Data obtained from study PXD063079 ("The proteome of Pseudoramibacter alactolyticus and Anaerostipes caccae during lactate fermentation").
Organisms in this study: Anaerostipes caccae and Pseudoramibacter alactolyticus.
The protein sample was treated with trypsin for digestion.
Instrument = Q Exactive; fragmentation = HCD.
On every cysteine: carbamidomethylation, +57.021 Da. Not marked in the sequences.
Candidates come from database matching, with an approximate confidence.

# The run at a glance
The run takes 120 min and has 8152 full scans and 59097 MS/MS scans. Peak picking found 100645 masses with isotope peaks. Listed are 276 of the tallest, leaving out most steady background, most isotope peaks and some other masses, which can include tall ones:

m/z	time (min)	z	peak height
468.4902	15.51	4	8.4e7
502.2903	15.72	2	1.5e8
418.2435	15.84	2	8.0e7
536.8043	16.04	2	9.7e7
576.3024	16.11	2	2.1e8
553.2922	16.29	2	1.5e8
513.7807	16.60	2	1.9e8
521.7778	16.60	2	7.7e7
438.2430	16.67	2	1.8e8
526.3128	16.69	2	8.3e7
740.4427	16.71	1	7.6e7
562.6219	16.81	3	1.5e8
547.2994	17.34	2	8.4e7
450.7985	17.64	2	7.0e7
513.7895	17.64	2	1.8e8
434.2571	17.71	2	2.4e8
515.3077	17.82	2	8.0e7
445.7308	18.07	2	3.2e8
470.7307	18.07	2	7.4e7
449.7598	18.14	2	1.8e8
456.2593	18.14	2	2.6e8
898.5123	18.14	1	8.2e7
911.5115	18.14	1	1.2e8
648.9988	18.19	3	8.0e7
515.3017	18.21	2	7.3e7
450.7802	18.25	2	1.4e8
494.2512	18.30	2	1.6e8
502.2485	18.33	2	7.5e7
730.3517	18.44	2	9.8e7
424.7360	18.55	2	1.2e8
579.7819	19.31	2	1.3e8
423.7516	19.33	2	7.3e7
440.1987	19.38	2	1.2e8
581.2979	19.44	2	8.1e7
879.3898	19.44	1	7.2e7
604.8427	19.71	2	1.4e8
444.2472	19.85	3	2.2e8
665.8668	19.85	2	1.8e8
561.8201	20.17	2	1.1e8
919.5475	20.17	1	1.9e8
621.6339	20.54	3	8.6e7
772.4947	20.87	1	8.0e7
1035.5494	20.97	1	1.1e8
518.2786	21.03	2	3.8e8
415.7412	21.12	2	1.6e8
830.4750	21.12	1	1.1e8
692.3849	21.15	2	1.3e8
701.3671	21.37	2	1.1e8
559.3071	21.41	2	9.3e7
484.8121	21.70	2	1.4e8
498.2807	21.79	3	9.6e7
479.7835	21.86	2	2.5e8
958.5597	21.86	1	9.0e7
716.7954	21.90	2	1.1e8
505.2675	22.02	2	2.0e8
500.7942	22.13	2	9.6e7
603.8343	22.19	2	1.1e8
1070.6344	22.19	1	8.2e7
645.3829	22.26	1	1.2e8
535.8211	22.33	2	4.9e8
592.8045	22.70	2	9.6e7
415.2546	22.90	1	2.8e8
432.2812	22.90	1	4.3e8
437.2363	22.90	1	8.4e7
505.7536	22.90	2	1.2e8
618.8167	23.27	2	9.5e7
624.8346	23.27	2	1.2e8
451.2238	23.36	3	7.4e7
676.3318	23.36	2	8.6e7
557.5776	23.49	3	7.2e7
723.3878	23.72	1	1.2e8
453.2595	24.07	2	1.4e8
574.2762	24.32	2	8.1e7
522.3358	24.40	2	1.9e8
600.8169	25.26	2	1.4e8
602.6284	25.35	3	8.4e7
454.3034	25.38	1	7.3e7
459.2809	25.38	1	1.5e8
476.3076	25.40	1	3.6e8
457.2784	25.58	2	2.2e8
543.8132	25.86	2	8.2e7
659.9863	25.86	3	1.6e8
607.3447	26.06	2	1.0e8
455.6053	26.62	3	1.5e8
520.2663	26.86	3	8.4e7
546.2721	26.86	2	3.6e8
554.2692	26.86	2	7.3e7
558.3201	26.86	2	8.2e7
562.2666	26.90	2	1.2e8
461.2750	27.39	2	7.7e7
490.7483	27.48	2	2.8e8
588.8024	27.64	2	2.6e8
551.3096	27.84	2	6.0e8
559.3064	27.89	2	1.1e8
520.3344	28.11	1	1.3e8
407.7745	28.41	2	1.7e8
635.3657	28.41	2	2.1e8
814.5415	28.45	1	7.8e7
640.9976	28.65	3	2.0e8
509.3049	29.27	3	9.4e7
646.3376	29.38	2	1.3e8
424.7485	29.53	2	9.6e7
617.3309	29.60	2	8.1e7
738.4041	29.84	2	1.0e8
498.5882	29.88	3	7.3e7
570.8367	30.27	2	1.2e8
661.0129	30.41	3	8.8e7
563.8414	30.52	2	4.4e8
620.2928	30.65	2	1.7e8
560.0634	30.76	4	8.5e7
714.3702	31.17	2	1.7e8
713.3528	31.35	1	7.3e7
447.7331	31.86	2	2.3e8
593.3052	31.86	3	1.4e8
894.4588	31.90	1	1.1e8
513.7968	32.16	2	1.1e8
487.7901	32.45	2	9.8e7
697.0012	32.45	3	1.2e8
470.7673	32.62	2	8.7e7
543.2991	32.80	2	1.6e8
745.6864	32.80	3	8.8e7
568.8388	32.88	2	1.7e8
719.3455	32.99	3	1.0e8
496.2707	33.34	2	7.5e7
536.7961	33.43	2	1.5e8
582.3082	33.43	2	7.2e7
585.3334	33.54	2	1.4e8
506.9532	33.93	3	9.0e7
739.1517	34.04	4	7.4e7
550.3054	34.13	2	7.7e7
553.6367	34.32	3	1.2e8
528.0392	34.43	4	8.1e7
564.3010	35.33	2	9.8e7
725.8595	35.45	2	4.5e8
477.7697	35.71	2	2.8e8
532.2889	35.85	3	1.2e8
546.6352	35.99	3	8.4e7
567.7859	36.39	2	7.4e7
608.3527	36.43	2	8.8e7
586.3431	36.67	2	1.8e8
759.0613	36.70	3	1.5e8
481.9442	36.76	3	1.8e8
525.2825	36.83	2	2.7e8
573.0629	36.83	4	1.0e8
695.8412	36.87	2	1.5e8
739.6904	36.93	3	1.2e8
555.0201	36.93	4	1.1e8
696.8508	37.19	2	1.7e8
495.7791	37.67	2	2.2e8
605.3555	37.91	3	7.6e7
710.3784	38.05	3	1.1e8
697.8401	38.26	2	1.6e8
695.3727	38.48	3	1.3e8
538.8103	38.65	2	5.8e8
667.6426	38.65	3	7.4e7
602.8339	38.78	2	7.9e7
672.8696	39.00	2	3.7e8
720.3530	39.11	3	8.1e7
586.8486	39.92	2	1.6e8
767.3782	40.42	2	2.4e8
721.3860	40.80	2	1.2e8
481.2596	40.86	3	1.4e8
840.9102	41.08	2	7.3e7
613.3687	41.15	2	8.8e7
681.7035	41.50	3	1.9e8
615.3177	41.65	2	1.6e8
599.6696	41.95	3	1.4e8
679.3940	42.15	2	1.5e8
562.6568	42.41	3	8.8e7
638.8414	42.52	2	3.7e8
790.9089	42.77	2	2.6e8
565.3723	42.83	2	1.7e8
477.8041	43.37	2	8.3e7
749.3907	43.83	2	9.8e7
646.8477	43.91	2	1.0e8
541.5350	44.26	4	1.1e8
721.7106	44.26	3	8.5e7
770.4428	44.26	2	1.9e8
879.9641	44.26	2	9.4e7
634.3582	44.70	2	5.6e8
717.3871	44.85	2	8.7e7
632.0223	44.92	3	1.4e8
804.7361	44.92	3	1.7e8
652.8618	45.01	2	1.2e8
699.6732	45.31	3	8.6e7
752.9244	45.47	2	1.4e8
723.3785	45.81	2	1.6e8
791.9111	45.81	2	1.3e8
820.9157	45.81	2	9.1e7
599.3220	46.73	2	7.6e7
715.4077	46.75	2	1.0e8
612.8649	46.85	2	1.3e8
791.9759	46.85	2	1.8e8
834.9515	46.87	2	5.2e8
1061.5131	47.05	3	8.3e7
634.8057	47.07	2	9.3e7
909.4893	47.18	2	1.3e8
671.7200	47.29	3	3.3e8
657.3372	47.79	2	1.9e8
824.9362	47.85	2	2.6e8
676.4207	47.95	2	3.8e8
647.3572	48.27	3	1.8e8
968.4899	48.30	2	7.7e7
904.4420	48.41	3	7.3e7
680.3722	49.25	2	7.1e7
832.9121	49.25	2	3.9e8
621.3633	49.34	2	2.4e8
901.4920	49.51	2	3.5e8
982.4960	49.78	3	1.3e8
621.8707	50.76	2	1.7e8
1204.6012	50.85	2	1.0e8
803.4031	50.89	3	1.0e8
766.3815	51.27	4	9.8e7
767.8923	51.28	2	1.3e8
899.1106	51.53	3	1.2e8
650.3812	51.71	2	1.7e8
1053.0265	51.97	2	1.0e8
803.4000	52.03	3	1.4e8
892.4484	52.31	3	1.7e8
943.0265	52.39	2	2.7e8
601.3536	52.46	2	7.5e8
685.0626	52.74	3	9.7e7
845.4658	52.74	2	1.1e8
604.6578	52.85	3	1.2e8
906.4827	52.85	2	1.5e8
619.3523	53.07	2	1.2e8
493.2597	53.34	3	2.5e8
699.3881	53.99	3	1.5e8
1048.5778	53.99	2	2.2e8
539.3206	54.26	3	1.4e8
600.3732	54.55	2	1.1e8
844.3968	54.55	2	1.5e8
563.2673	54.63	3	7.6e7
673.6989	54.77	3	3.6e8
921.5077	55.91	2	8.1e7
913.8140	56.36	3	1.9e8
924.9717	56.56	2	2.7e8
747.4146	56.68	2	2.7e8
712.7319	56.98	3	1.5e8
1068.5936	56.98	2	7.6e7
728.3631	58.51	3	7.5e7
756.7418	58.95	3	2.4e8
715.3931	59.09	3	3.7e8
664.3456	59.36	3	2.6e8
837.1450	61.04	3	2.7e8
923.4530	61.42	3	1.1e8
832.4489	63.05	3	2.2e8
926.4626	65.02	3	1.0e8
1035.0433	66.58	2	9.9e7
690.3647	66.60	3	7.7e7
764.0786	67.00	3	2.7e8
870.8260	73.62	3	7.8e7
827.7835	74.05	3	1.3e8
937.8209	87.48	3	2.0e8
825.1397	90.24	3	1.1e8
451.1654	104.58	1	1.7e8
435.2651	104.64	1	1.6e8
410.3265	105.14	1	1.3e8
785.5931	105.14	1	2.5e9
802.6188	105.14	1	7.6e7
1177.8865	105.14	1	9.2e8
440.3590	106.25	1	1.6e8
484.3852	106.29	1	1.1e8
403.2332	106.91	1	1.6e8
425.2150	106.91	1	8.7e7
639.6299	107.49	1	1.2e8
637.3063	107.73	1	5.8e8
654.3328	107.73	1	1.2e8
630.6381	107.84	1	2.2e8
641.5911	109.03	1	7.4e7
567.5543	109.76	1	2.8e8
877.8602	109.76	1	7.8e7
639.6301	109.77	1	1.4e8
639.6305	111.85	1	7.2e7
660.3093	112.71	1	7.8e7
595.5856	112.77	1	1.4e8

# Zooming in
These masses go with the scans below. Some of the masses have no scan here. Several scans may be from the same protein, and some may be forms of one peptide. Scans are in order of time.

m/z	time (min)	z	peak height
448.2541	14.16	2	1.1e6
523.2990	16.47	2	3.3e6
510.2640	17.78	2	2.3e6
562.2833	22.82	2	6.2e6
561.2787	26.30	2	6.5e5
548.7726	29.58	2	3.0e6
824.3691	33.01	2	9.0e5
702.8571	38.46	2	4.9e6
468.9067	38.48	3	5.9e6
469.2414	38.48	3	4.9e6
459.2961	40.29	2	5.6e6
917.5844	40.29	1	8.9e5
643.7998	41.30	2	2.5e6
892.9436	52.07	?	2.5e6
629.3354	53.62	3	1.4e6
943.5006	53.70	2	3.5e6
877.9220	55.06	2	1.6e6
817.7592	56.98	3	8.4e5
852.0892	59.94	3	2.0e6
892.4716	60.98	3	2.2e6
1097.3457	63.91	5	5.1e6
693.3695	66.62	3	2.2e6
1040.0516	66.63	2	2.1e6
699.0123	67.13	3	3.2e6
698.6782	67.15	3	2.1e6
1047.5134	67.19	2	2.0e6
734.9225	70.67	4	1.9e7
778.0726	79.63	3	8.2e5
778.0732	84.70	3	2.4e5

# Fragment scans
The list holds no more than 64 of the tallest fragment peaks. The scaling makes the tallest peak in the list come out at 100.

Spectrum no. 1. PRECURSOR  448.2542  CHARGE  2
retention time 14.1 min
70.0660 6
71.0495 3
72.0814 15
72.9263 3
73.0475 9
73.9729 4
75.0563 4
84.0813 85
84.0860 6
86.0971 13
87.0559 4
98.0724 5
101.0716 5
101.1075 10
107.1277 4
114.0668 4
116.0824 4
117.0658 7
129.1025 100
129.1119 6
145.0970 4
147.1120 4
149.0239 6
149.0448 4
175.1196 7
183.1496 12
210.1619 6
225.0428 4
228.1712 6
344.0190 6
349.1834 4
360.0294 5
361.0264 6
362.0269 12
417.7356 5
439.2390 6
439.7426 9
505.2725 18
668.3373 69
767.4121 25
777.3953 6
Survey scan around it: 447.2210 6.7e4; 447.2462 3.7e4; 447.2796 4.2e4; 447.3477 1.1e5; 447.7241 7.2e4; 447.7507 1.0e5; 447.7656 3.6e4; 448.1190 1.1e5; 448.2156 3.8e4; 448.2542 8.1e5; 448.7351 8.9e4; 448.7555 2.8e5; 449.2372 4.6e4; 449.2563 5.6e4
Interpreted peaks: imm. K-NH3 at 84.0813; y6 at 668.3373; y7 at 767.4121; y5 at 505.2725; imm. V at 72.0814; a1 at 101.1075; precursor-NH3++ at 439.7426; y1 at 175.1196; b2-H2O at 210.1619; b2 at 228.1712; y3 at 349.1834
Rank 1: KVYGVSSR, probability 0.99

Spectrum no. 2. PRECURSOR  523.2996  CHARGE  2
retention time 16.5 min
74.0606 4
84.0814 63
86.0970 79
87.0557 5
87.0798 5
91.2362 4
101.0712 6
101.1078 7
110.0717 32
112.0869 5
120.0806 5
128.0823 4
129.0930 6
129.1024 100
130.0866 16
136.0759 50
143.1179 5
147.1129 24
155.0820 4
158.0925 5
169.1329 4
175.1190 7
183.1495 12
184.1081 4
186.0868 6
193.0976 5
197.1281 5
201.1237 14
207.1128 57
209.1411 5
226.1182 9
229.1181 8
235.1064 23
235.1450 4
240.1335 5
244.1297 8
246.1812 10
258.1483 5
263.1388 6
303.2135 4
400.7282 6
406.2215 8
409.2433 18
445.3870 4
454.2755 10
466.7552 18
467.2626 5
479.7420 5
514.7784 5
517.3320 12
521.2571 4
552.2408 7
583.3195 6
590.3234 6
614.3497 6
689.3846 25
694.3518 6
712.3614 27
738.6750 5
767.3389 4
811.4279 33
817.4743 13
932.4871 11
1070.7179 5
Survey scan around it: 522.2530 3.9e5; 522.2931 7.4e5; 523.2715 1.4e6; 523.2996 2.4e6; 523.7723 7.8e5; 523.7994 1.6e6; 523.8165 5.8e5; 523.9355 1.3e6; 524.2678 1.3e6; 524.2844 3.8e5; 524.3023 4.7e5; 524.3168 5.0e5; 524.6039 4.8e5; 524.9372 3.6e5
Interpreted peaks: y1-H2O at 129.1024; imm. L/I at 86.0970; imm. K-NH3 at 84.0814; y7 at 689.3846; y1 at 147.1129; y9++ at 466.7552; y8++ at 409.2433; y1-NH3 at 130.0866; a2 at 201.1237; y8 at 817.4743; y5 at 517.3320; y9 at 932.4871; y2 at 246.1812; b2 at 229.1181; imm. K at 101.1078; y6-H2O at 614.3497; y8-NH3++ at 400.7282; precursor-NH3++ at 514.7784; imm. T at 74.0606
Rank 1: IDKGDIGTVK, probability 0.90

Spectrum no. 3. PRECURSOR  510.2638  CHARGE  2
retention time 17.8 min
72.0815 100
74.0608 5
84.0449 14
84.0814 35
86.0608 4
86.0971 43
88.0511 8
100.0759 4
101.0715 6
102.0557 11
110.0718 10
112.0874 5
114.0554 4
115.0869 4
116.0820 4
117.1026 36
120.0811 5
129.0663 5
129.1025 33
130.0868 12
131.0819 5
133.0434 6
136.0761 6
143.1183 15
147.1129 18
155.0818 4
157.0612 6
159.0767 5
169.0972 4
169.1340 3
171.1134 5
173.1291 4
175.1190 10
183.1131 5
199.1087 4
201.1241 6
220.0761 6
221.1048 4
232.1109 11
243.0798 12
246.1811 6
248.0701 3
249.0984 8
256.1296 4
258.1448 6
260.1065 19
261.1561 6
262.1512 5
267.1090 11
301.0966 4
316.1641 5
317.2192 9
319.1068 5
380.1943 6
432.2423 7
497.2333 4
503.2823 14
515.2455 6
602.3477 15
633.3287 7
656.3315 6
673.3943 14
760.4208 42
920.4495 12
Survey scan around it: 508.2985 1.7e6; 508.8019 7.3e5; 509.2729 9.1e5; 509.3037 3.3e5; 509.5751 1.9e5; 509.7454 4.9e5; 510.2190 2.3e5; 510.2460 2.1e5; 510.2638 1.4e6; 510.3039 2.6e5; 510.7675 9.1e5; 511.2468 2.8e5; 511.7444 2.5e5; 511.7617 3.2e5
Interpreted peaks: imm. V at 72.0815; y8 at 760.4208; imm. K-NH3 at 84.0814; y1-H2O at 129.1025; b2 at 260.1065; y1 at 147.1129; y6 at 602.3477; y5 at 503.2823; y7 at 673.3943; y9 at 920.4495; y1-NH3 at 130.0868; a2 at 232.1109; y3 at 317.2192; y4 at 432.2423; imm. C(cam) at 133.0434; y2 at 246.1811; SAV internal at 258.1448; CSA internal at 319.1068; CSA-H2O internal at 301.0966
Rank 1: VCSAVADAVK, probability 0.99

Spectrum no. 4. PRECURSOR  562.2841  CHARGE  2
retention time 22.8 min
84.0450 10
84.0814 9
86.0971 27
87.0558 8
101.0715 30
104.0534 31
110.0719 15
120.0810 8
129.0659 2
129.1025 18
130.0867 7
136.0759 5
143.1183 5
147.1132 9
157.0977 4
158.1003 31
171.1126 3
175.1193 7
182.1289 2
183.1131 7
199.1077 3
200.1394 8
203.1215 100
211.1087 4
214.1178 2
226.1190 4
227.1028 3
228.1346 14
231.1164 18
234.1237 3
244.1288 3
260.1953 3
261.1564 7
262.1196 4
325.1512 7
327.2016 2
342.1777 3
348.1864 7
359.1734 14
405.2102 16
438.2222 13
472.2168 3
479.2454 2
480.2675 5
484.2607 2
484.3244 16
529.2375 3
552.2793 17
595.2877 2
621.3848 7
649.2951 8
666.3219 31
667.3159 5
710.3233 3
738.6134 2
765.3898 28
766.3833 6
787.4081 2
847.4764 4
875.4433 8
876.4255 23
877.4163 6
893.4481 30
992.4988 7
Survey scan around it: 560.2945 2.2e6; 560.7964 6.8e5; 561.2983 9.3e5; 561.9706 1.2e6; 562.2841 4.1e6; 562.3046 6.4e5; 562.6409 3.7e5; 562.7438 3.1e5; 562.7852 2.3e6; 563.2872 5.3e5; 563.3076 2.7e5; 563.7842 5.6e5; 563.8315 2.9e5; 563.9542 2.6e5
Interpreted peaks: a2 at 203.1215; imm. M at 104.0534; y6 at 666.3219; y8 at 893.4481; imm. Q at 101.0715; y7 at 765.3898; y8-NH3 at 876.4255; b2 at 231.1164; y1-H2O at 129.1025; y5 at 552.2793; y4 at 405.2102; b3 at 359.1734; VQ internal at 228.1346; y8-H2O++ at 438.2222; imm. Q-NH3 at 84.0450; y1 at 147.1132; imm. K-NH3 at 84.0814; imm. F at 120.0810; y6-NH3 at 649.2951; imm. N at 87.0558; VQ-CO internal at 200.1394; y8-H2O at 875.4433; y1-NH3 at 130.0867; y6-NH3++ at 325.1512; y2 at 261.1564; y3 at 348.1864; NF internal at 262.1196; y2-NH3 at 244.1288; NF-CO internal at 234.1237; QVN internal at 342.1777; VQV internal at 327.2016; VN internal at 214.1178
Rank 1: MVQVNFGSNK, probability 0.99

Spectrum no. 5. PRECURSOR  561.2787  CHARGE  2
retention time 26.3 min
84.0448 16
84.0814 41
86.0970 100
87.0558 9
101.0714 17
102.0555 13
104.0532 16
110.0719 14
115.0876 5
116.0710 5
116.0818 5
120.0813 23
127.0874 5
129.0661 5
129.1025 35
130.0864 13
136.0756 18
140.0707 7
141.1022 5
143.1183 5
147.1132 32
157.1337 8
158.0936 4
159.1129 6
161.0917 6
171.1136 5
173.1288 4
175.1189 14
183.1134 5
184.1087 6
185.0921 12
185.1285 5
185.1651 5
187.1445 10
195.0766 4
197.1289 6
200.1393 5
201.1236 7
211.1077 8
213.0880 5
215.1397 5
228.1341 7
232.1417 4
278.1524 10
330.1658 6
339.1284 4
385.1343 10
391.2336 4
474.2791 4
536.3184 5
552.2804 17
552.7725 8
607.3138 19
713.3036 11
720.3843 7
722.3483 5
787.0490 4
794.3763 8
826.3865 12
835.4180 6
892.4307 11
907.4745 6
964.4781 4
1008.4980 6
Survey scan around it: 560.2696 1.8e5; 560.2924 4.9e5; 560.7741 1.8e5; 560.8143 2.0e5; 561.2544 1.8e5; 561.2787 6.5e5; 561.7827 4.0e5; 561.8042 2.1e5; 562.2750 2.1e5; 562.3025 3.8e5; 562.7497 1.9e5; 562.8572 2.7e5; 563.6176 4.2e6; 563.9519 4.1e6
Interpreted peaks: imm. L/I at 86.0970; imm. K-NH3 at 84.0814; y1-H2O at 129.1025; y1 at 147.1132; y5 at 607.3138; precursor-H2O++ at 552.2804; a1 at 101.0714; imm. E-H2O at 84.0448; imm. M at 104.0532; imm. E at 102.0555; y1-NH3 at 130.0864; b8-H2O at 826.3865; b7-H2O at 713.3036; y8 at 892.4307; b4-NH3 at 385.1343; y2 at 278.1524; precursor-NH3++ at 552.7725; y6 at 720.3843; LS internal at 201.1236; LSE internal at 330.1658; y7 at 835.4180; b2-NH3 at 213.0880; LS-H2O internal at 183.1134; LS-CO internal at 173.1288; y3 at 391.2336
Rank 1: QTGDLSEIMK, probability 0.99

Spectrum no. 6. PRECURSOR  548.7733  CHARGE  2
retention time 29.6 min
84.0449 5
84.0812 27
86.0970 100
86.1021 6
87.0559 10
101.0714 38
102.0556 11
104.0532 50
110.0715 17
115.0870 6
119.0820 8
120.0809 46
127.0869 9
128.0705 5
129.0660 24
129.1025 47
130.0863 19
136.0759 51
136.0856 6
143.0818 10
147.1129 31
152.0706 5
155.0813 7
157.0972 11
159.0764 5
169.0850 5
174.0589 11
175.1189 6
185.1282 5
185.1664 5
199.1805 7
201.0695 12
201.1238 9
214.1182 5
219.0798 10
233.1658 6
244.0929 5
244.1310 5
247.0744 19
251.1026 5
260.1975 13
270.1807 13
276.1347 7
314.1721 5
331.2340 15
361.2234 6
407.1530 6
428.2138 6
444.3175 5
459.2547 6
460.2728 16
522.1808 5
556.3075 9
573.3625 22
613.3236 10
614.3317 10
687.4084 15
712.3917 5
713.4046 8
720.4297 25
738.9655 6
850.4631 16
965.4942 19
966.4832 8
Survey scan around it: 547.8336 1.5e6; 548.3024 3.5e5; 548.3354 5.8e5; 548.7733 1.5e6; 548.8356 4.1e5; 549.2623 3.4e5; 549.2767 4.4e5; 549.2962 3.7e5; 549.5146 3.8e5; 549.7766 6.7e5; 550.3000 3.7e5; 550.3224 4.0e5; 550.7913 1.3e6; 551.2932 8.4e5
Interpreted peaks: imm. L/I at 86.0970; imm. Y at 136.0759; imm. M at 104.0532; y1-H2O at 129.1025; y1 at 147.1129; imm. K-NH3 at 84.0812; y5 at 573.3625; y8 at 965.4942; b2 at 247.0744; y1-NH3 at 130.0863; y7 at 850.4631; y6 at 687.4084; y3 at 331.2340; y2 at 260.1975; imm. E at 102.0556; a2 at 219.0798; imm. N at 87.0559; NELA internal at 428.2138; YNE internal at 407.1530; ELA internal at 314.1721; y4 at 444.3175; NE internal at 244.0929; DYNE internal at 522.1808; imm. E-H2O at 84.0449; LA internal at 185.1282
Rank 1: MDYNELALK, probability 0.99

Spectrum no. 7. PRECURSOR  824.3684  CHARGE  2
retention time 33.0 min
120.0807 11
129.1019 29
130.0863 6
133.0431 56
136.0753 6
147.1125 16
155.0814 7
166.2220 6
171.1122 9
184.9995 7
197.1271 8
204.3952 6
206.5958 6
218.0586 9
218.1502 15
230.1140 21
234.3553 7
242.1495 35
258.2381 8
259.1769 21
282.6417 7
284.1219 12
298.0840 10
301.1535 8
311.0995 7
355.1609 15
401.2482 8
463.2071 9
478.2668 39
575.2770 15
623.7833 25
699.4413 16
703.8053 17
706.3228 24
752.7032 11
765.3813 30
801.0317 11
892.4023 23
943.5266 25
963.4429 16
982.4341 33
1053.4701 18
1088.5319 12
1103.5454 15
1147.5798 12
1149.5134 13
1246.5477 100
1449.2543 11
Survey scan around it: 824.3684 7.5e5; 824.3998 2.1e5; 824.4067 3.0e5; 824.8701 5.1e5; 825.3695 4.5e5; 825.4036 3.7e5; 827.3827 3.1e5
Interpreted peaks: y11 at 1246.5477; imm. C(cam) at 133.0431; b3 at 242.1495; y1-H2O at 129.1019; y11++ at 623.7833; y6 at 706.3228; y7 at 892.4023; y12++ at 703.8053; y8 at 963.4429; y1 at 147.1125; y5 at 575.2770; PGEA internal at 355.1609; y10 at 1149.5134; y1-NH3 at 130.0863
Rank 1: GALCPGEAWMNDAQK, probability 0.99

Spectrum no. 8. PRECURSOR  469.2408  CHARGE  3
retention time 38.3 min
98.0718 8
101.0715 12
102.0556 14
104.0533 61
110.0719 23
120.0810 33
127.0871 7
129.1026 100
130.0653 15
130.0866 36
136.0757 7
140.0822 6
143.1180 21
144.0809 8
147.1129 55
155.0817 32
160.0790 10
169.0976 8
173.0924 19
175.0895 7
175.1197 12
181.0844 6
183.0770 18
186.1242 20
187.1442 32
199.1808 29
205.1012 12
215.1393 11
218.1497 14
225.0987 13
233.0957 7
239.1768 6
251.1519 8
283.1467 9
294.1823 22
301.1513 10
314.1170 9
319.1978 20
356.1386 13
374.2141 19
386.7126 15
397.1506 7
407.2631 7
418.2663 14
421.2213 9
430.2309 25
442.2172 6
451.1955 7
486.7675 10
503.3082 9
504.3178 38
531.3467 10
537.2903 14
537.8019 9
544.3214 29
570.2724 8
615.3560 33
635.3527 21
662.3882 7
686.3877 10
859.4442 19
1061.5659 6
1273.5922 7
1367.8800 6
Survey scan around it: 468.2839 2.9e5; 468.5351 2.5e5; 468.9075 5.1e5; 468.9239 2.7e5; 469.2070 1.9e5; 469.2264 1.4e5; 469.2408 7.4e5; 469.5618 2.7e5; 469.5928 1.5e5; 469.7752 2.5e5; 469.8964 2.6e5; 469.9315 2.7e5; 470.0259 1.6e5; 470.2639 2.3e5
Interpreted peaks: y1-H2O at 129.1026; imm. M at 104.0533; y1 at 147.1129; y4 at 504.3178; y1-NH3 at 130.0866; imm. F at 120.0810; TI-CO internal at 187.1442; y7++ at 430.2309; imm. H at 110.0719; y2 at 294.1823; y5 at 635.3527; a2 at 173.0924; y7 at 859.4442; b2-H2O at 183.0770; y6++ at 386.7126; y9++ at 537.2903; a1 at 102.0556; SH internal at 225.0987; SHM internal at 356.1386; MT-CO internal at 205.1012; TI internal at 215.1393; y8++ at 486.7675; b3-H2O at 314.1170; y7-H2O++ at 421.2213; MT internal at 233.0957; b8++ at 451.1955; y3 at 407.2631
Rank 1: EAMTISHMPLFK with an M+1 precursor, probability 0.99

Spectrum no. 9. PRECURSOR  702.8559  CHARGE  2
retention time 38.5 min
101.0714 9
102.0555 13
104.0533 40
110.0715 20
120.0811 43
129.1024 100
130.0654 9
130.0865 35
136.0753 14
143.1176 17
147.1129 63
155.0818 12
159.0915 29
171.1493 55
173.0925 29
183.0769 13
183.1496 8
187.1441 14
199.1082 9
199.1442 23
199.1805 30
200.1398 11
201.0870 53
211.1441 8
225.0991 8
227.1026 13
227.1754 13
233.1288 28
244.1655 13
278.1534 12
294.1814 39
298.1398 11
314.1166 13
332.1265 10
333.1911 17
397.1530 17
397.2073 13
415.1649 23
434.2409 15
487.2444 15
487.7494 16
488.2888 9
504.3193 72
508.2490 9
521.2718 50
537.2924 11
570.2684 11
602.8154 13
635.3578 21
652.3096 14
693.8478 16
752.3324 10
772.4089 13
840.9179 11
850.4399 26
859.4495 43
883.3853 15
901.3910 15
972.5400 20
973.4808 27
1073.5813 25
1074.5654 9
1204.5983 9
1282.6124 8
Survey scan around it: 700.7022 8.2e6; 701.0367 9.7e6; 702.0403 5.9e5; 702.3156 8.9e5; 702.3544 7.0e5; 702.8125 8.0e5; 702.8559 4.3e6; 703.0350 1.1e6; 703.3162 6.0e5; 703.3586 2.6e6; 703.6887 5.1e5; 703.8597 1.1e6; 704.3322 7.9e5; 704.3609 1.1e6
Interpreted peaks: y1-H2O at 129.1024; y4 at 504.3193; y1 at 147.1129; b2 at 201.0870; imm. F at 120.0811; y7 at 859.4495; imm. M at 104.0533; y2 at 294.1814; y1-NH3 at 130.0865; a2 at 173.0925; y9 at 1073.5813; b4-H2O at 415.1649; y5 at 635.3578; y8 at 972.5400; imm. H at 110.0715; precursor-H2O++ at 693.8478; b8-H2O at 883.3853; b8 at 901.3910; y10++ at 602.8154; b3-H2O at 314.1166; b2-H2O at 183.0769; a1 at 102.0555; y9++ at 537.2924; b7-H2O at 752.3324; b3 at 332.1265; PL-CO internal at 183.1496; PL internal at 211.1441; SH internal at 225.0991
Rank 1: EAMTISHMPLFK, probability 0.99

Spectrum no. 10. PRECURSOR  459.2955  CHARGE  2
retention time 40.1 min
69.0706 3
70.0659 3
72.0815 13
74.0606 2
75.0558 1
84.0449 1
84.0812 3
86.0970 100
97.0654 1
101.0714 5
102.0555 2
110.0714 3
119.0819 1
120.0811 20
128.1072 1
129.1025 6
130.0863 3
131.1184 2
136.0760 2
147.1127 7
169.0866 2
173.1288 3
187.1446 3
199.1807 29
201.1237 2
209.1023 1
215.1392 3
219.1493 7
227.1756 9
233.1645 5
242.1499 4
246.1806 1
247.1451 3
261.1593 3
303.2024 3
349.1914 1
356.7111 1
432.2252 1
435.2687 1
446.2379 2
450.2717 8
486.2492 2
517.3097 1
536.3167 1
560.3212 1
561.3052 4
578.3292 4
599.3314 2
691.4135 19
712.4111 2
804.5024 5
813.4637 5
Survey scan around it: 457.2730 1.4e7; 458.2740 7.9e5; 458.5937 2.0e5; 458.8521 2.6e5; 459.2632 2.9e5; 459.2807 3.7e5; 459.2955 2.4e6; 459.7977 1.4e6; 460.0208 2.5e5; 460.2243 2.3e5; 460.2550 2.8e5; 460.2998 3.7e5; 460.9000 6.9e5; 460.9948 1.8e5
Interpreted peaks: imm. L/I at 86.0970; a2 at 199.1807; imm. F at 120.0811; y6 at 691.4135; imm. V at 72.0815; b2 at 227.1756; y4 at 450.2717; y1 at 147.1127; y1-H2O at 129.1025; y7 at 804.5024; imm. Q at 101.0714; y5-NH3 at 561.3052; y5 at 578.3292; LQ internal at 242.1499; imm. K-NH3 at 84.0812; y3 at 303.2024; y1-NH3 at 130.0863; LQFG internal at 446.2379; imm. Q-NH3 at 84.0449; y2 at 246.1806; QFGV internal at 432.2252
Rank 1: LLLQFGVK, probability 0.99

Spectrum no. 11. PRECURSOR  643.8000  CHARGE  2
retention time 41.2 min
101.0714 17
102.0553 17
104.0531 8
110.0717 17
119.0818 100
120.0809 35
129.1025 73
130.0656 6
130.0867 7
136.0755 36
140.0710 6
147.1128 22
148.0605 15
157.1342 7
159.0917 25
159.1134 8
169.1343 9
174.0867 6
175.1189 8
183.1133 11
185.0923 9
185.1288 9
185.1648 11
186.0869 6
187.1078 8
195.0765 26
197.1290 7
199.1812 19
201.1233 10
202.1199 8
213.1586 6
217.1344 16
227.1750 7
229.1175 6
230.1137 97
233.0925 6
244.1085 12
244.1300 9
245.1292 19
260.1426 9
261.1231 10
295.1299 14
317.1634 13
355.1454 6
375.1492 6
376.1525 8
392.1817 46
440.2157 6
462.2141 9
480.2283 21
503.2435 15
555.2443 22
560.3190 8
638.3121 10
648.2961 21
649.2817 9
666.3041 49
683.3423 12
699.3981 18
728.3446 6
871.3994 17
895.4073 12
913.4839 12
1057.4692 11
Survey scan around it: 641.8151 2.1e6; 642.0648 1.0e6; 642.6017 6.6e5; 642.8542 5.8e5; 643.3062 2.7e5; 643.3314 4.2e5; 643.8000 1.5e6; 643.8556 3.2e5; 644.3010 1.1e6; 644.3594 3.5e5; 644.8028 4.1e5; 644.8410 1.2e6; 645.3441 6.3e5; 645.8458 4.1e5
Interpreted peaks: b2 at 230.1137; y5-NH3 at 666.3041; y3 at 392.1817; imm. Y at 136.0755; imm. F at 120.0809; imm. W at 159.0917; y4 at 555.2443; GMKY internal at 480.2283; imm. E at 102.0553; y7 at 871.3994; imm. Q at 101.0714; WGMK internal at 503.2435; y1 at 148.0605; y2 at 295.1299; GMK internal at 317.1634; b7 at 895.4073; y5 at 683.3423; y8 at 1057.4692; imm. M at 104.0531; a2 at 202.1199; WGM internal at 375.1492
Rank 1: TQWGMKYPFE, probability 0.99

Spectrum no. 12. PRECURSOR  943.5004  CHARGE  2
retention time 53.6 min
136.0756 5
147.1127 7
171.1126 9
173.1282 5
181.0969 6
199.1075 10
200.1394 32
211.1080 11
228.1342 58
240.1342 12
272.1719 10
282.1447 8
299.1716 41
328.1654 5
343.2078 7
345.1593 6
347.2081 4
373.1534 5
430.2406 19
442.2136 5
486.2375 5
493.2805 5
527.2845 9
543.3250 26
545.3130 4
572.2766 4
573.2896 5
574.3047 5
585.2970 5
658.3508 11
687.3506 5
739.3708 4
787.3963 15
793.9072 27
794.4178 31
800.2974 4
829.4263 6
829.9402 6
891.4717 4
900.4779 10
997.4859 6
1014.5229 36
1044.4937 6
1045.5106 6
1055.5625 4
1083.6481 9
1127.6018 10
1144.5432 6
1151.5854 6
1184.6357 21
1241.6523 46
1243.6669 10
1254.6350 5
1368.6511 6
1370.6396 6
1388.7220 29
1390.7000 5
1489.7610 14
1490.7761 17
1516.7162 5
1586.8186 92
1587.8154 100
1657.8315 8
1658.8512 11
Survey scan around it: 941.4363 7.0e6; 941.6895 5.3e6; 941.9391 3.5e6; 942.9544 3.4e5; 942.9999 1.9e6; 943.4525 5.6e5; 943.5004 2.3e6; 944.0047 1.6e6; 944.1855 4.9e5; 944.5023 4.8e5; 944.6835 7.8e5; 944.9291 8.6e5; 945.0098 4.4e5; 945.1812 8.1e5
Interpreted peaks: y15 M+1 at 1587.8154; y15 at 1586.8186; b2 at 228.1342; y12 at 1241.6523; b3 at 299.1716; y9 at 1014.5229; a2 at 200.1394; y13 at 1388.7220; y15++ at 793.9072; y5 at 543.3250; y11 at 1184.6357; y4 at 430.2406; y14 M+1 at 1490.7761; y7 at 787.3963; y14 at 1489.7610; b2-NH3 at 211.1080; y6 at 658.3508; PT internal at 199.1075; y8 at 900.4779; y2 at 272.1719; y10 at 1127.6018; GI internal at 171.1126; b3-NH3 at 282.1447; y16 at 1657.8315; y3 at 343.2078; y16++ at 829.4263; PT-H2O internal at 181.0969; y9-NH3 at 997.4859
Rank 1: NLAPTFGGINLEDISAPR with an M+1 precursor, probability 0.99

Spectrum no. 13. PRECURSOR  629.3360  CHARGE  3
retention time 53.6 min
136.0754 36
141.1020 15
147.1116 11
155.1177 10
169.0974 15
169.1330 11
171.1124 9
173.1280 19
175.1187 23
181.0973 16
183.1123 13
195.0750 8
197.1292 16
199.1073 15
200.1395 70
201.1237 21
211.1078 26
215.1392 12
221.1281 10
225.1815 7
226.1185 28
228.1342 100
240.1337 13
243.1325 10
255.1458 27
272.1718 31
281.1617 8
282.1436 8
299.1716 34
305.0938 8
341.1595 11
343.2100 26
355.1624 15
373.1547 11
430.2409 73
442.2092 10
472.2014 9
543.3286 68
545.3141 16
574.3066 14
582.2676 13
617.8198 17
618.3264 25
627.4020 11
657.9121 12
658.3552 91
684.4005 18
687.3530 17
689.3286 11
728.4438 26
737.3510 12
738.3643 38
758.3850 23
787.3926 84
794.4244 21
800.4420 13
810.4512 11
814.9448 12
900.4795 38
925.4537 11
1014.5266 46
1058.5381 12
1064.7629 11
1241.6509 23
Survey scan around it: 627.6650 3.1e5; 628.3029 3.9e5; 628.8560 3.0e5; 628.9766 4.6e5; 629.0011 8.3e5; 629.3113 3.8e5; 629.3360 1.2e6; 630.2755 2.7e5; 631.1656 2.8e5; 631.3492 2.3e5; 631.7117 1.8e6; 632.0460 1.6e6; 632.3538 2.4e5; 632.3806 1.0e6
Interpreted peaks: b2 at 228.1342; y6 at 658.3552; y7 at 787.3926; y4 at 430.2409; a2 at 200.1395; y5 at 543.3286; y9 at 1014.5266; y8 at 900.4795; b3 at 299.1716; y2 at 272.1718; y2-NH3 at 255.1458; b2-NH3 at 211.1078; y3 at 343.2100; y12 at 1241.6509; b8 at 758.3850; y1 at 175.1187; IS internal at 201.1237; IS-CO internal at 173.1280; PT-H2O internal at 181.0973; AP internal at 169.0974; AP-CO internal at 141.1020; PT internal at 199.1073; IS-H2O internal at 183.1123; LE-CO internal at 215.1392; LE internal at 243.1325; NLED internal at 472.2014; GI internal at 171.1124; b3-NH3 at 282.1436; b3-H2O at 281.1617
Rank 1: NLAPTFGGINLEDISAPR with an M+1 precursor, probability 0.99

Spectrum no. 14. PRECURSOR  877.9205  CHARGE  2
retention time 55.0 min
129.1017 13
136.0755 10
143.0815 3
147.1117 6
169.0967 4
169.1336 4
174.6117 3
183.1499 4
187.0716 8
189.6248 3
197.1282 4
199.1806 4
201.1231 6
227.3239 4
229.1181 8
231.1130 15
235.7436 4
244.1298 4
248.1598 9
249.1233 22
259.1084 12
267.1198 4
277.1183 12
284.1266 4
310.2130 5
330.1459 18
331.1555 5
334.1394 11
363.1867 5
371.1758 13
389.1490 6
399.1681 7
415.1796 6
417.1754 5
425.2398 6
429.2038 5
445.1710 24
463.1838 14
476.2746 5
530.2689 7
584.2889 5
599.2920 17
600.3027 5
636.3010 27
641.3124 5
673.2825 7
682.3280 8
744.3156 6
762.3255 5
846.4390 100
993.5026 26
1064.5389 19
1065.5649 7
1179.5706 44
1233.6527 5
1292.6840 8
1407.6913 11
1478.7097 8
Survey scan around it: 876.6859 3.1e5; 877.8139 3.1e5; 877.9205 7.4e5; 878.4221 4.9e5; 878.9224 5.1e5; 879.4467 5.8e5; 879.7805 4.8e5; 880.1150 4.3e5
Interpreted peaks: y7 at 846.4390; y10 at 1179.5706; y5 at 636.3010; y8 at 993.5026; b4-H2O at 445.1710; a2 at 249.1233; y9 at 1064.5389; b3-H2O at 330.1459; b4 at 463.1838; y1-H2O at 129.1017; PIC internal at 371.1758; b2 at 277.1183; b2-H2O at 259.1084; y12 at 1407.6913; FAD internal at 334.1394; y2 at 248.1598; DI internal at 229.1181; y13 at 1478.7097; AD internal at 187.0716; b6-H2O at 673.2825; DI-CO internal at 201.1231; CLD internal at 389.1490; ADID internal at 415.1796; y1 at 147.1117; b7-H2O at 744.3156; b7 at 762.3255; y4 at 476.2746; y3 at 363.1867
Rank 1: EFADIDAFPICLDTK, probability 0.99

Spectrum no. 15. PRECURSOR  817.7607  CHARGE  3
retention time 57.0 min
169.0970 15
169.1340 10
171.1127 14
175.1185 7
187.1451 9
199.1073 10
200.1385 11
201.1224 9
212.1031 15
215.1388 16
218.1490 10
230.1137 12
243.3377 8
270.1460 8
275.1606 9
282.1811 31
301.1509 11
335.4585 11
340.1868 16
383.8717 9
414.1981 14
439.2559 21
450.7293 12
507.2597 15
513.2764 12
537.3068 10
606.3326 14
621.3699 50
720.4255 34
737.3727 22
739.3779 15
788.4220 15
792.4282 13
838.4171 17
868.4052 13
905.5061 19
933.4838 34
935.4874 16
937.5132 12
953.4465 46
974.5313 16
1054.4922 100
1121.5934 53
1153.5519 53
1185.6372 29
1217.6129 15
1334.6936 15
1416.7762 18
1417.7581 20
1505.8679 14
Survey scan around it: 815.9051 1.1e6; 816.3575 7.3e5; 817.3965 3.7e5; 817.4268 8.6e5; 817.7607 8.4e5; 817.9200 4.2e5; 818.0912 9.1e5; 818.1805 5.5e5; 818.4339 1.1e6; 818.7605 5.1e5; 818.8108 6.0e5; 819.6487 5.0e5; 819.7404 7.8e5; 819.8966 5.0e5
Interpreted peaks: y10 at 1054.4922; y11 at 1153.5519; y9 at 953.4465; b12 at 1185.6372; y7 at 737.3727; b10 at 974.5313; b2-NH3 at 169.0970; y5 at 507.2597; y14++ at 739.3779; y6 at 606.3326; y2-H2O at 200.1385; b3 at 301.1509; y2 at 218.1490; y2-NH3 at 201.1224
Rank 1: GKDVFIGVSAPNIVTSEMVASMAK, probability 0.90

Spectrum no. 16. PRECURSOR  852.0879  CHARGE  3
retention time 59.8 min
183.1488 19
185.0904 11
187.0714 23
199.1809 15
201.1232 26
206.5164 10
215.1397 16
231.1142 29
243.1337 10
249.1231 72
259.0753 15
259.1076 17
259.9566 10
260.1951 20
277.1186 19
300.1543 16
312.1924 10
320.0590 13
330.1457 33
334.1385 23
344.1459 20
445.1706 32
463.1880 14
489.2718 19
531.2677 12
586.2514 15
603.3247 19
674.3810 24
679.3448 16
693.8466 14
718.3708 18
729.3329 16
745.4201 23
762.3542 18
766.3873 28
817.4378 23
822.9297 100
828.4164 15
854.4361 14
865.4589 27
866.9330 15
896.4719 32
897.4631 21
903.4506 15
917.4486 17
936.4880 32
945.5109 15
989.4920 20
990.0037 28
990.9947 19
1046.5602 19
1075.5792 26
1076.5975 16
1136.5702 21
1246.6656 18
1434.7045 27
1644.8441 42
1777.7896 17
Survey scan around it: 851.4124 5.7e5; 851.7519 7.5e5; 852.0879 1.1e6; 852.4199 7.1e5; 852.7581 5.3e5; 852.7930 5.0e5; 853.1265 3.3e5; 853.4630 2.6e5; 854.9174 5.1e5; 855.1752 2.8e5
Interpreted peaks: y14++ at 822.9297; a2 at 249.1231; y14 at 1644.8441; b3-H2O at 330.1457; y15++ at 896.4719; b4-H2O at 445.1706; y12 at 1434.7045; y7 at 817.4378; FAD internal at 334.1385; y17++ at 989.4920; y2 at 260.1951; DID internal at 344.1459; y9 at 1046.5602; b2 at 277.1186; b2-H2O at 259.1076; ADI internal at 300.1543; y8 at 945.5109; b4 at 463.1880
Rank 1: EFADIDAFPICLDTKDAEEIIK with an M+1 precursor, probability 0.90

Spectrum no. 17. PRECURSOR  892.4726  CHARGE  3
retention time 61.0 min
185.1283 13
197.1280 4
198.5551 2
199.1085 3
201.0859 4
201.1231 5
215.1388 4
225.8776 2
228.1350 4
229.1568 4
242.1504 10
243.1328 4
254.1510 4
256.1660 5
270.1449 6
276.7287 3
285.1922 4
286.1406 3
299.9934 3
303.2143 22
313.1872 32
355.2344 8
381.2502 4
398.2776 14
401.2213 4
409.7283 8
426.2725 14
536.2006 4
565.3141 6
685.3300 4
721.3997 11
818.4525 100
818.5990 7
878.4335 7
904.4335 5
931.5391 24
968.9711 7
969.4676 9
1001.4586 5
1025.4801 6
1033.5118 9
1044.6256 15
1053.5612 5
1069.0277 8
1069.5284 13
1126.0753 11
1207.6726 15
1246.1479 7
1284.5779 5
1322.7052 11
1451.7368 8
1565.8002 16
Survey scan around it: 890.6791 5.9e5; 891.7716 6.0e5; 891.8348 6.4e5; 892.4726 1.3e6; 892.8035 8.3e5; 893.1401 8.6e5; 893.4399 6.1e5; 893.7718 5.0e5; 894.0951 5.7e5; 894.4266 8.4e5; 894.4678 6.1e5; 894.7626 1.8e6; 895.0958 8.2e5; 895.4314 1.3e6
Interpreted peaks: y7 at 818.4525; b4 at 313.1872; y8 at 931.5391; y2 at 303.2143; y13 at 1565.8002; y9 at 1044.6256; y10 at 1207.6726; b5 at 426.2725; a5 at 398.2776; b2 at 185.1283; y18++ M+1 at 1069.5284; y11 at 1322.7052; y6 at 721.3997; IAG internal at 242.1504; y17++ at 1033.5118; y7++ at 409.7283; y18++ at 1069.0277; IAGI internal at 355.2344; y12 at 1451.7368; y22++ at 1246.1479; y4 at 565.3141; b3 at 256.1660; y3-NH3 at 401.2213; AE internal at 201.0859; LN internal at 228.1350; EL-CO internal at 215.1388; IIPG internal at 381.2502; a4 at 285.1922; PGV internal at 254.1510; EL internal at 243.1328
Rank 1: AIAGIIAEEELNEDYIIPGVFDKR, probability 0.99

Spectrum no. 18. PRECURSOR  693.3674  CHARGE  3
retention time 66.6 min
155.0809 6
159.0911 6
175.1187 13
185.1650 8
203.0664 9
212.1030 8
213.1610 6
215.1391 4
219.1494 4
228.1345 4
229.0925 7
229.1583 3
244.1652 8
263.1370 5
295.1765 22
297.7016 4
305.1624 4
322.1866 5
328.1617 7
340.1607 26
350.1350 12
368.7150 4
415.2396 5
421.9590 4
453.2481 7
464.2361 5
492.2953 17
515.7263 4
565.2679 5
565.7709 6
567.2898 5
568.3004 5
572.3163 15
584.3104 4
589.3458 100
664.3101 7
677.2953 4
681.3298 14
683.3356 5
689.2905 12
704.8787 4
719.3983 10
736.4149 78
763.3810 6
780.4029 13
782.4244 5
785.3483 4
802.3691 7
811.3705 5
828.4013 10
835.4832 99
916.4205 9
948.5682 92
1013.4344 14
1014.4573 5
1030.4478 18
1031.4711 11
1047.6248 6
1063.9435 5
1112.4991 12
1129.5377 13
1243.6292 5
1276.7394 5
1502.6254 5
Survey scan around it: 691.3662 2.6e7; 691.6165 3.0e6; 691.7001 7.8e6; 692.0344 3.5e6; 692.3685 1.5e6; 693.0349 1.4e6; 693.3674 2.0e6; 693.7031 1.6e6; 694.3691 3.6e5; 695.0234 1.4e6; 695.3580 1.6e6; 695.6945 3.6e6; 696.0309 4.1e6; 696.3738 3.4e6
Interpreted peaks: y5 at 589.3458; y7 at 835.4832; y8 at 948.5682; y6 at 736.4149; PNQ internal at 340.1607; y5++ at 295.1765; b9 at 1030.4478; y4 at 492.2953; y5-NH3 at 572.3163; PNQINN internal at 681.3298; b9-NH3 at 1013.4344; b10 at 1129.5377; y1 at 175.1187; b10-NH3 at 1112.4991; b6 at 689.2905; b3 at 350.1350; y6-NH3 at 719.3983; b8 at 916.4205; b2 at 203.0664; PN internal at 212.1030; VL-CO internal at 185.1650; NN internal at 229.0925; NNV internal at 328.1617; b7 at 802.3691; PNQI internal at 453.2481; PG internal at 155.0809; VL internal at 213.1610; y9 at 1047.6248; PNQIN internal at 567.2898; y2 at 322.1866; b7-NH3 at 785.3483; y6++ at 368.7150; IN internal at 228.1345; y2-NH3 at 305.1624
Rank 1: SDFPNQINNVLVFPGIFR with an M+1 precursor, probability 0.99

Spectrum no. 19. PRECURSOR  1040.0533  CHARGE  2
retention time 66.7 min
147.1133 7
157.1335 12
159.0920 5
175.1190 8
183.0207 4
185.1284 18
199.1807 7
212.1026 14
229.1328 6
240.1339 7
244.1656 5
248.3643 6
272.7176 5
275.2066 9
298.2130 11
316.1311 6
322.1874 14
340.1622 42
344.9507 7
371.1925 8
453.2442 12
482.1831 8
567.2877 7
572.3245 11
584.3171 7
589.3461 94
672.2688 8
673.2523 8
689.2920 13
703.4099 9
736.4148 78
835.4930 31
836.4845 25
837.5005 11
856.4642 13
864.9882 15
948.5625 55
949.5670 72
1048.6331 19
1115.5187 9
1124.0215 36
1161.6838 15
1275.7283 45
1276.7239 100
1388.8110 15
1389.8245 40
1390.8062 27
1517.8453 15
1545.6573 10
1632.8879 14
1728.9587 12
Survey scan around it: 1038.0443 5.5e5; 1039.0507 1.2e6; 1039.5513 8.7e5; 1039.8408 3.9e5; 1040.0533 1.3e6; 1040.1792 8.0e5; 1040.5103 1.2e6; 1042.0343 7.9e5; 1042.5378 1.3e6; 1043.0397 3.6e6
Interpreted peaks: y11 M+1 at 1276.7239; y5 at 589.3461; y6 at 736.4148; y8 M+1 at 949.5670; y8 at 948.5625; y11 at 1275.7283; PNQ internal at 340.1622; y12 M+1 at 1389.8245; y7 at 835.4930; y10 at 1161.6838; y12 at 1388.8110; y2 at 322.1874; b6 at 689.2920; PNQI internal at 453.2442; y5-NH3 at 572.3245; b6-NH3 at 672.2688; y1 at 175.1190; PNQIN internal at 567.2877
Rank 1: SDFPNQINNVLVFPGIFR with an M+2 precursor, probability 0.80 / SDFPNQ[+0.9840]INNVLVFPGIFR with an M+1 precursor, probability 0.15

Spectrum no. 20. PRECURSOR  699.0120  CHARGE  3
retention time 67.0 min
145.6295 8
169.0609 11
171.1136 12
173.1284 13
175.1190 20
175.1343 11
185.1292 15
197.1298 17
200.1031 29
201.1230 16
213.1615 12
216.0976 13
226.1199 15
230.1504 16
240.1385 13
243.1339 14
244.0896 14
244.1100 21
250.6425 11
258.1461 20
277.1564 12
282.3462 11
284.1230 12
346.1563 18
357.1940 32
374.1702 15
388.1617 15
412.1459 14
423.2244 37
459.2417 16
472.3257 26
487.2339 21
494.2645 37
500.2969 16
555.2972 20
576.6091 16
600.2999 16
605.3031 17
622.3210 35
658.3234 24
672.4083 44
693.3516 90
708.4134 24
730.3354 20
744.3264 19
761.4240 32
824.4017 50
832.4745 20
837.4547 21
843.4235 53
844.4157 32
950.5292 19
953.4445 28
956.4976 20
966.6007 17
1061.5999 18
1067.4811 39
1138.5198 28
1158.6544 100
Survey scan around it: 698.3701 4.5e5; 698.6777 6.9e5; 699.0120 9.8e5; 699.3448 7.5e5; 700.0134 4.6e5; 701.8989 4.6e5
Interpreted peaks: y6 at 693.3516; b8 at 843.4235; y7 at 824.4017; y9 at 1067.4811; y4 at 494.2645; y3 at 423.2244; y5 at 622.3210; b3 at 357.1940; y8 at 953.4445; y10 at 1138.5198; b2 at 244.1100; y2-H2O at 258.1461; b9 at 956.4976; y5-NH3 at 605.3031
Rank 1: WGILGCGVIANEMAQAFEK with an M+1 precursor, probability 0.99

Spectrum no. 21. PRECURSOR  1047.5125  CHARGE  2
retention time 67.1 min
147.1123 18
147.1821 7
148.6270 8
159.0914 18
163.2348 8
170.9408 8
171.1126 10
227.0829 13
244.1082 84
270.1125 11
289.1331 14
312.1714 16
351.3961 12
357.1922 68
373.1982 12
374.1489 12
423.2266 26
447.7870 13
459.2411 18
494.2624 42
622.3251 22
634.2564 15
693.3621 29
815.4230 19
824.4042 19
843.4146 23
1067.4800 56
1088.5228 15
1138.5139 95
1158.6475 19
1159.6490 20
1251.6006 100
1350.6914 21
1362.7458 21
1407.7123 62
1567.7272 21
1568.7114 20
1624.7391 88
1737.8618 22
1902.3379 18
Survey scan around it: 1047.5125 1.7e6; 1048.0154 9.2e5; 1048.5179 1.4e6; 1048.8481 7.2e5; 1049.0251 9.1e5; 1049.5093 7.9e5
Interpreted peaks: y11 at 1251.6006; y10 at 1138.5139; y15 at 1624.7391; b2 at 244.1082; b3 at 357.1922; y13 at 1407.7123; y9 at 1067.4800; y4 at 494.2624; y6 at 693.3621; y3 at 423.2266; b8 at 843.4146; y5 at 622.3251; y16 at 1737.8618; y14 at 1567.7272; y12 at 1350.6914; a8 at 815.4230; y7 at 824.4042; imm. W at 159.0914; y1 at 147.1123; GCGV internal at 374.1489; GI internal at 171.1126
Rank 1: WGILGCGVIANEMAQAFEK, probability 0.99

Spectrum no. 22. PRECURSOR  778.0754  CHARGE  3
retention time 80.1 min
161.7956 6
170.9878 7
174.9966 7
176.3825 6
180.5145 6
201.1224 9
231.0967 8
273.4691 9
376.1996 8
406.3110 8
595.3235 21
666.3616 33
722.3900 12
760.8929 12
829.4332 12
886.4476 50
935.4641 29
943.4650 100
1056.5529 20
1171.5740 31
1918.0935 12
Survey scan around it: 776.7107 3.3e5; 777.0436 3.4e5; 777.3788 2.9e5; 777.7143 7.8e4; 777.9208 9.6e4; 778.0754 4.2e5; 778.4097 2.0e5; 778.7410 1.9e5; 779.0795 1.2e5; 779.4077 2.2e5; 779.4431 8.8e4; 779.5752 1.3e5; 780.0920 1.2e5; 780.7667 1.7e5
Interpreted peaks: y9 at 943.4650; y8 at 886.4476; y6 at 666.3616; y11 at 1171.5740; b10 at 935.4641; y5 at 595.3235; y10 at 1056.5529; y7 at 829.4332; y3-NH3 at 376.1996
Rank 1: FFALEAAGGALLDIGGYATTFAR, probability 0.90

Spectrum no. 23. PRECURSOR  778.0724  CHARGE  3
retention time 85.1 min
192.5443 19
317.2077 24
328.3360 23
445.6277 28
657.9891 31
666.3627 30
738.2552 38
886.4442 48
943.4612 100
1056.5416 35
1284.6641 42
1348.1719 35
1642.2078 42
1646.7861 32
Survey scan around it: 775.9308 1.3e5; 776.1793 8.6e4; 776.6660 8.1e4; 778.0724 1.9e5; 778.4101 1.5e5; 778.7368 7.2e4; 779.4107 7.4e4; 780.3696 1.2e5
Same precursor as scan 22, but 5 min later. Recurring here: scan 22's y6, y8, y9 and y10.
Interpreted peaks: y9 at 943.4612; y8 at 886.4442; y12 at 1284.6641; y10 at 1056.5416; y6 at 666.3627
Rank 1: FFALEAAGGALLDIGGYATTFAR, probability 0.60

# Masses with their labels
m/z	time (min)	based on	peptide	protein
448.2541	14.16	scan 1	KVYGVSSR	Oxidoreductase, NAD-binding domain protein (B0MJ01)
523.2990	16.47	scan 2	IDKGDIGTVK	Oxidoreductase, NAD-binding domain protein (B0MJ01)
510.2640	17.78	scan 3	VCSAVADAVK	Malic enzyme, NAD binding domain protein (B0MEM7)
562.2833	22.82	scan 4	MVQVNFGSNK	Oxidoreductase, NAD-binding domain protein (B0MJ01)
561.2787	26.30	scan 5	QTGDLSEIMK	Malic enzyme, NAD binding domain protein (B0MEM7)
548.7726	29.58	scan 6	MDYNELALK	Malic enzyme, NAD binding domain protein (B0MEM7)
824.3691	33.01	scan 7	GALCPGEAWMNDAQK	Malic enzyme, NAD binding domain protein (B0MEM7)
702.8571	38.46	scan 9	EAMTISHMPLFK	Oxidoreductase, NAD-binding domain protein (B0MJ01)
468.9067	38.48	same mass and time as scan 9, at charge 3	EAMTISHMPLFK	Oxidoreductase, NAD-binding domain protein (B0MJ01)
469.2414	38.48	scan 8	EAMTISHMPLFK with an M+1 precursor	Oxidoreductase, NAD-binding domain protein (B0MJ01)
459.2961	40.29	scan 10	LLLQFGVK	Malic enzyme, NAD binding domain protein (B0MEM7)
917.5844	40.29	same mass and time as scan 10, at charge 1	LLLQFGVK	Malic enzyme, NAD binding domain protein (B0MEM7)
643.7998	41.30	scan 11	TQWGMKYPFE	Oxidoreductase, NAD-binding domain protein (B0MJ01)
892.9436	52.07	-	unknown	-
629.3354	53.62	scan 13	NLAPTFGGINLEDISAPR with an M+1 precursor	Malic enzyme, NAD binding domain protein (B0MEM7)
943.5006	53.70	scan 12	NLAPTFGGINLEDISAPR with an M+1 precursor	Malic enzyme, NAD binding domain protein (B0MEM7)
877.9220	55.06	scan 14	EFADIDAFPICLDTK	Malic enzyme, NAD binding domain protein (B0MEM7)
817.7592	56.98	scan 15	GKDVFIGVSAPNIVTSEMVASMAK	Malic enzyme, NAD binding domain protein (B0MEM7)
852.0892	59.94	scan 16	EFADIDAFPICLDTKDAEEIIK with an M+1 precursor	Malic enzyme, NAD binding domain protein (B0MEM7)
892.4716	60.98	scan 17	AIAGIIAEEELNEDYIIPGVFDKR	Malic enzyme, NAD binding domain protein (B0MEM7)
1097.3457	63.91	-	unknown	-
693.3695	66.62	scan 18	SDFPNQINNVLVFPGIFR with an M+1 precursor	Malic enzyme, NAD binding domain protein (B0MEM7)
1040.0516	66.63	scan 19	SDFPNQINNVLVFPGIFR with an M+2 precursor (uncertain)	Malic enzyme, NAD binding domain protein (B0MEM7)
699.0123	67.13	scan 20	WGILGCGVIANEMAQAFEK with an M+1 precursor	Oxidoreductase, NAD-binding domain protein (B0MJ01)
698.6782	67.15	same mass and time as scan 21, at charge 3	WGILGCGVIANEMAQAFEK	Oxidoreductase, NAD-binding domain protein (B0MJ01)
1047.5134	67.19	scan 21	WGILGCGVIANEMAQAFEK	Oxidoreductase, NAD-binding domain protein (B0MJ01)
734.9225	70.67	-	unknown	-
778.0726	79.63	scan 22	FFALEAAGGALLDIGGYATTFAR	Oxidoreductase, NAD-binding domain protein (B0MJ01)
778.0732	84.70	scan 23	FFALEAAGGALLDIGGYATTFAR (uncertain)	Oxidoreductase, NAD-binding domain protein (B0MJ01), if the peptide is right

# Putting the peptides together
- Scans 1, 2, 4, 8, 9, 11, 20, 21 and 22: 7 peptides of Oxidoreductase, NAD-binding domain protein (ANACAC_03606, B0MJ01, Anaerostipes caccae). These scans cover residues 6-24, 28-35, 120-131, 137-156, 164-186 and 314-323 of its 323 residues. Scan 23 may belong here too.
- Scans 3, 5, 6, 7, 10, 12, 13, 14, 15, 16, 17, 18 and 19: 11 peptides of Malic enzyme, NAD binding domain protein (ANACAC_02022, B0MEM7, Anaerostipes caccae). These scans cover residues 1-9, 97-118, 122-139, 202-209, 218-232, 243-276, 308-325 and 346-379 of its 384 residues.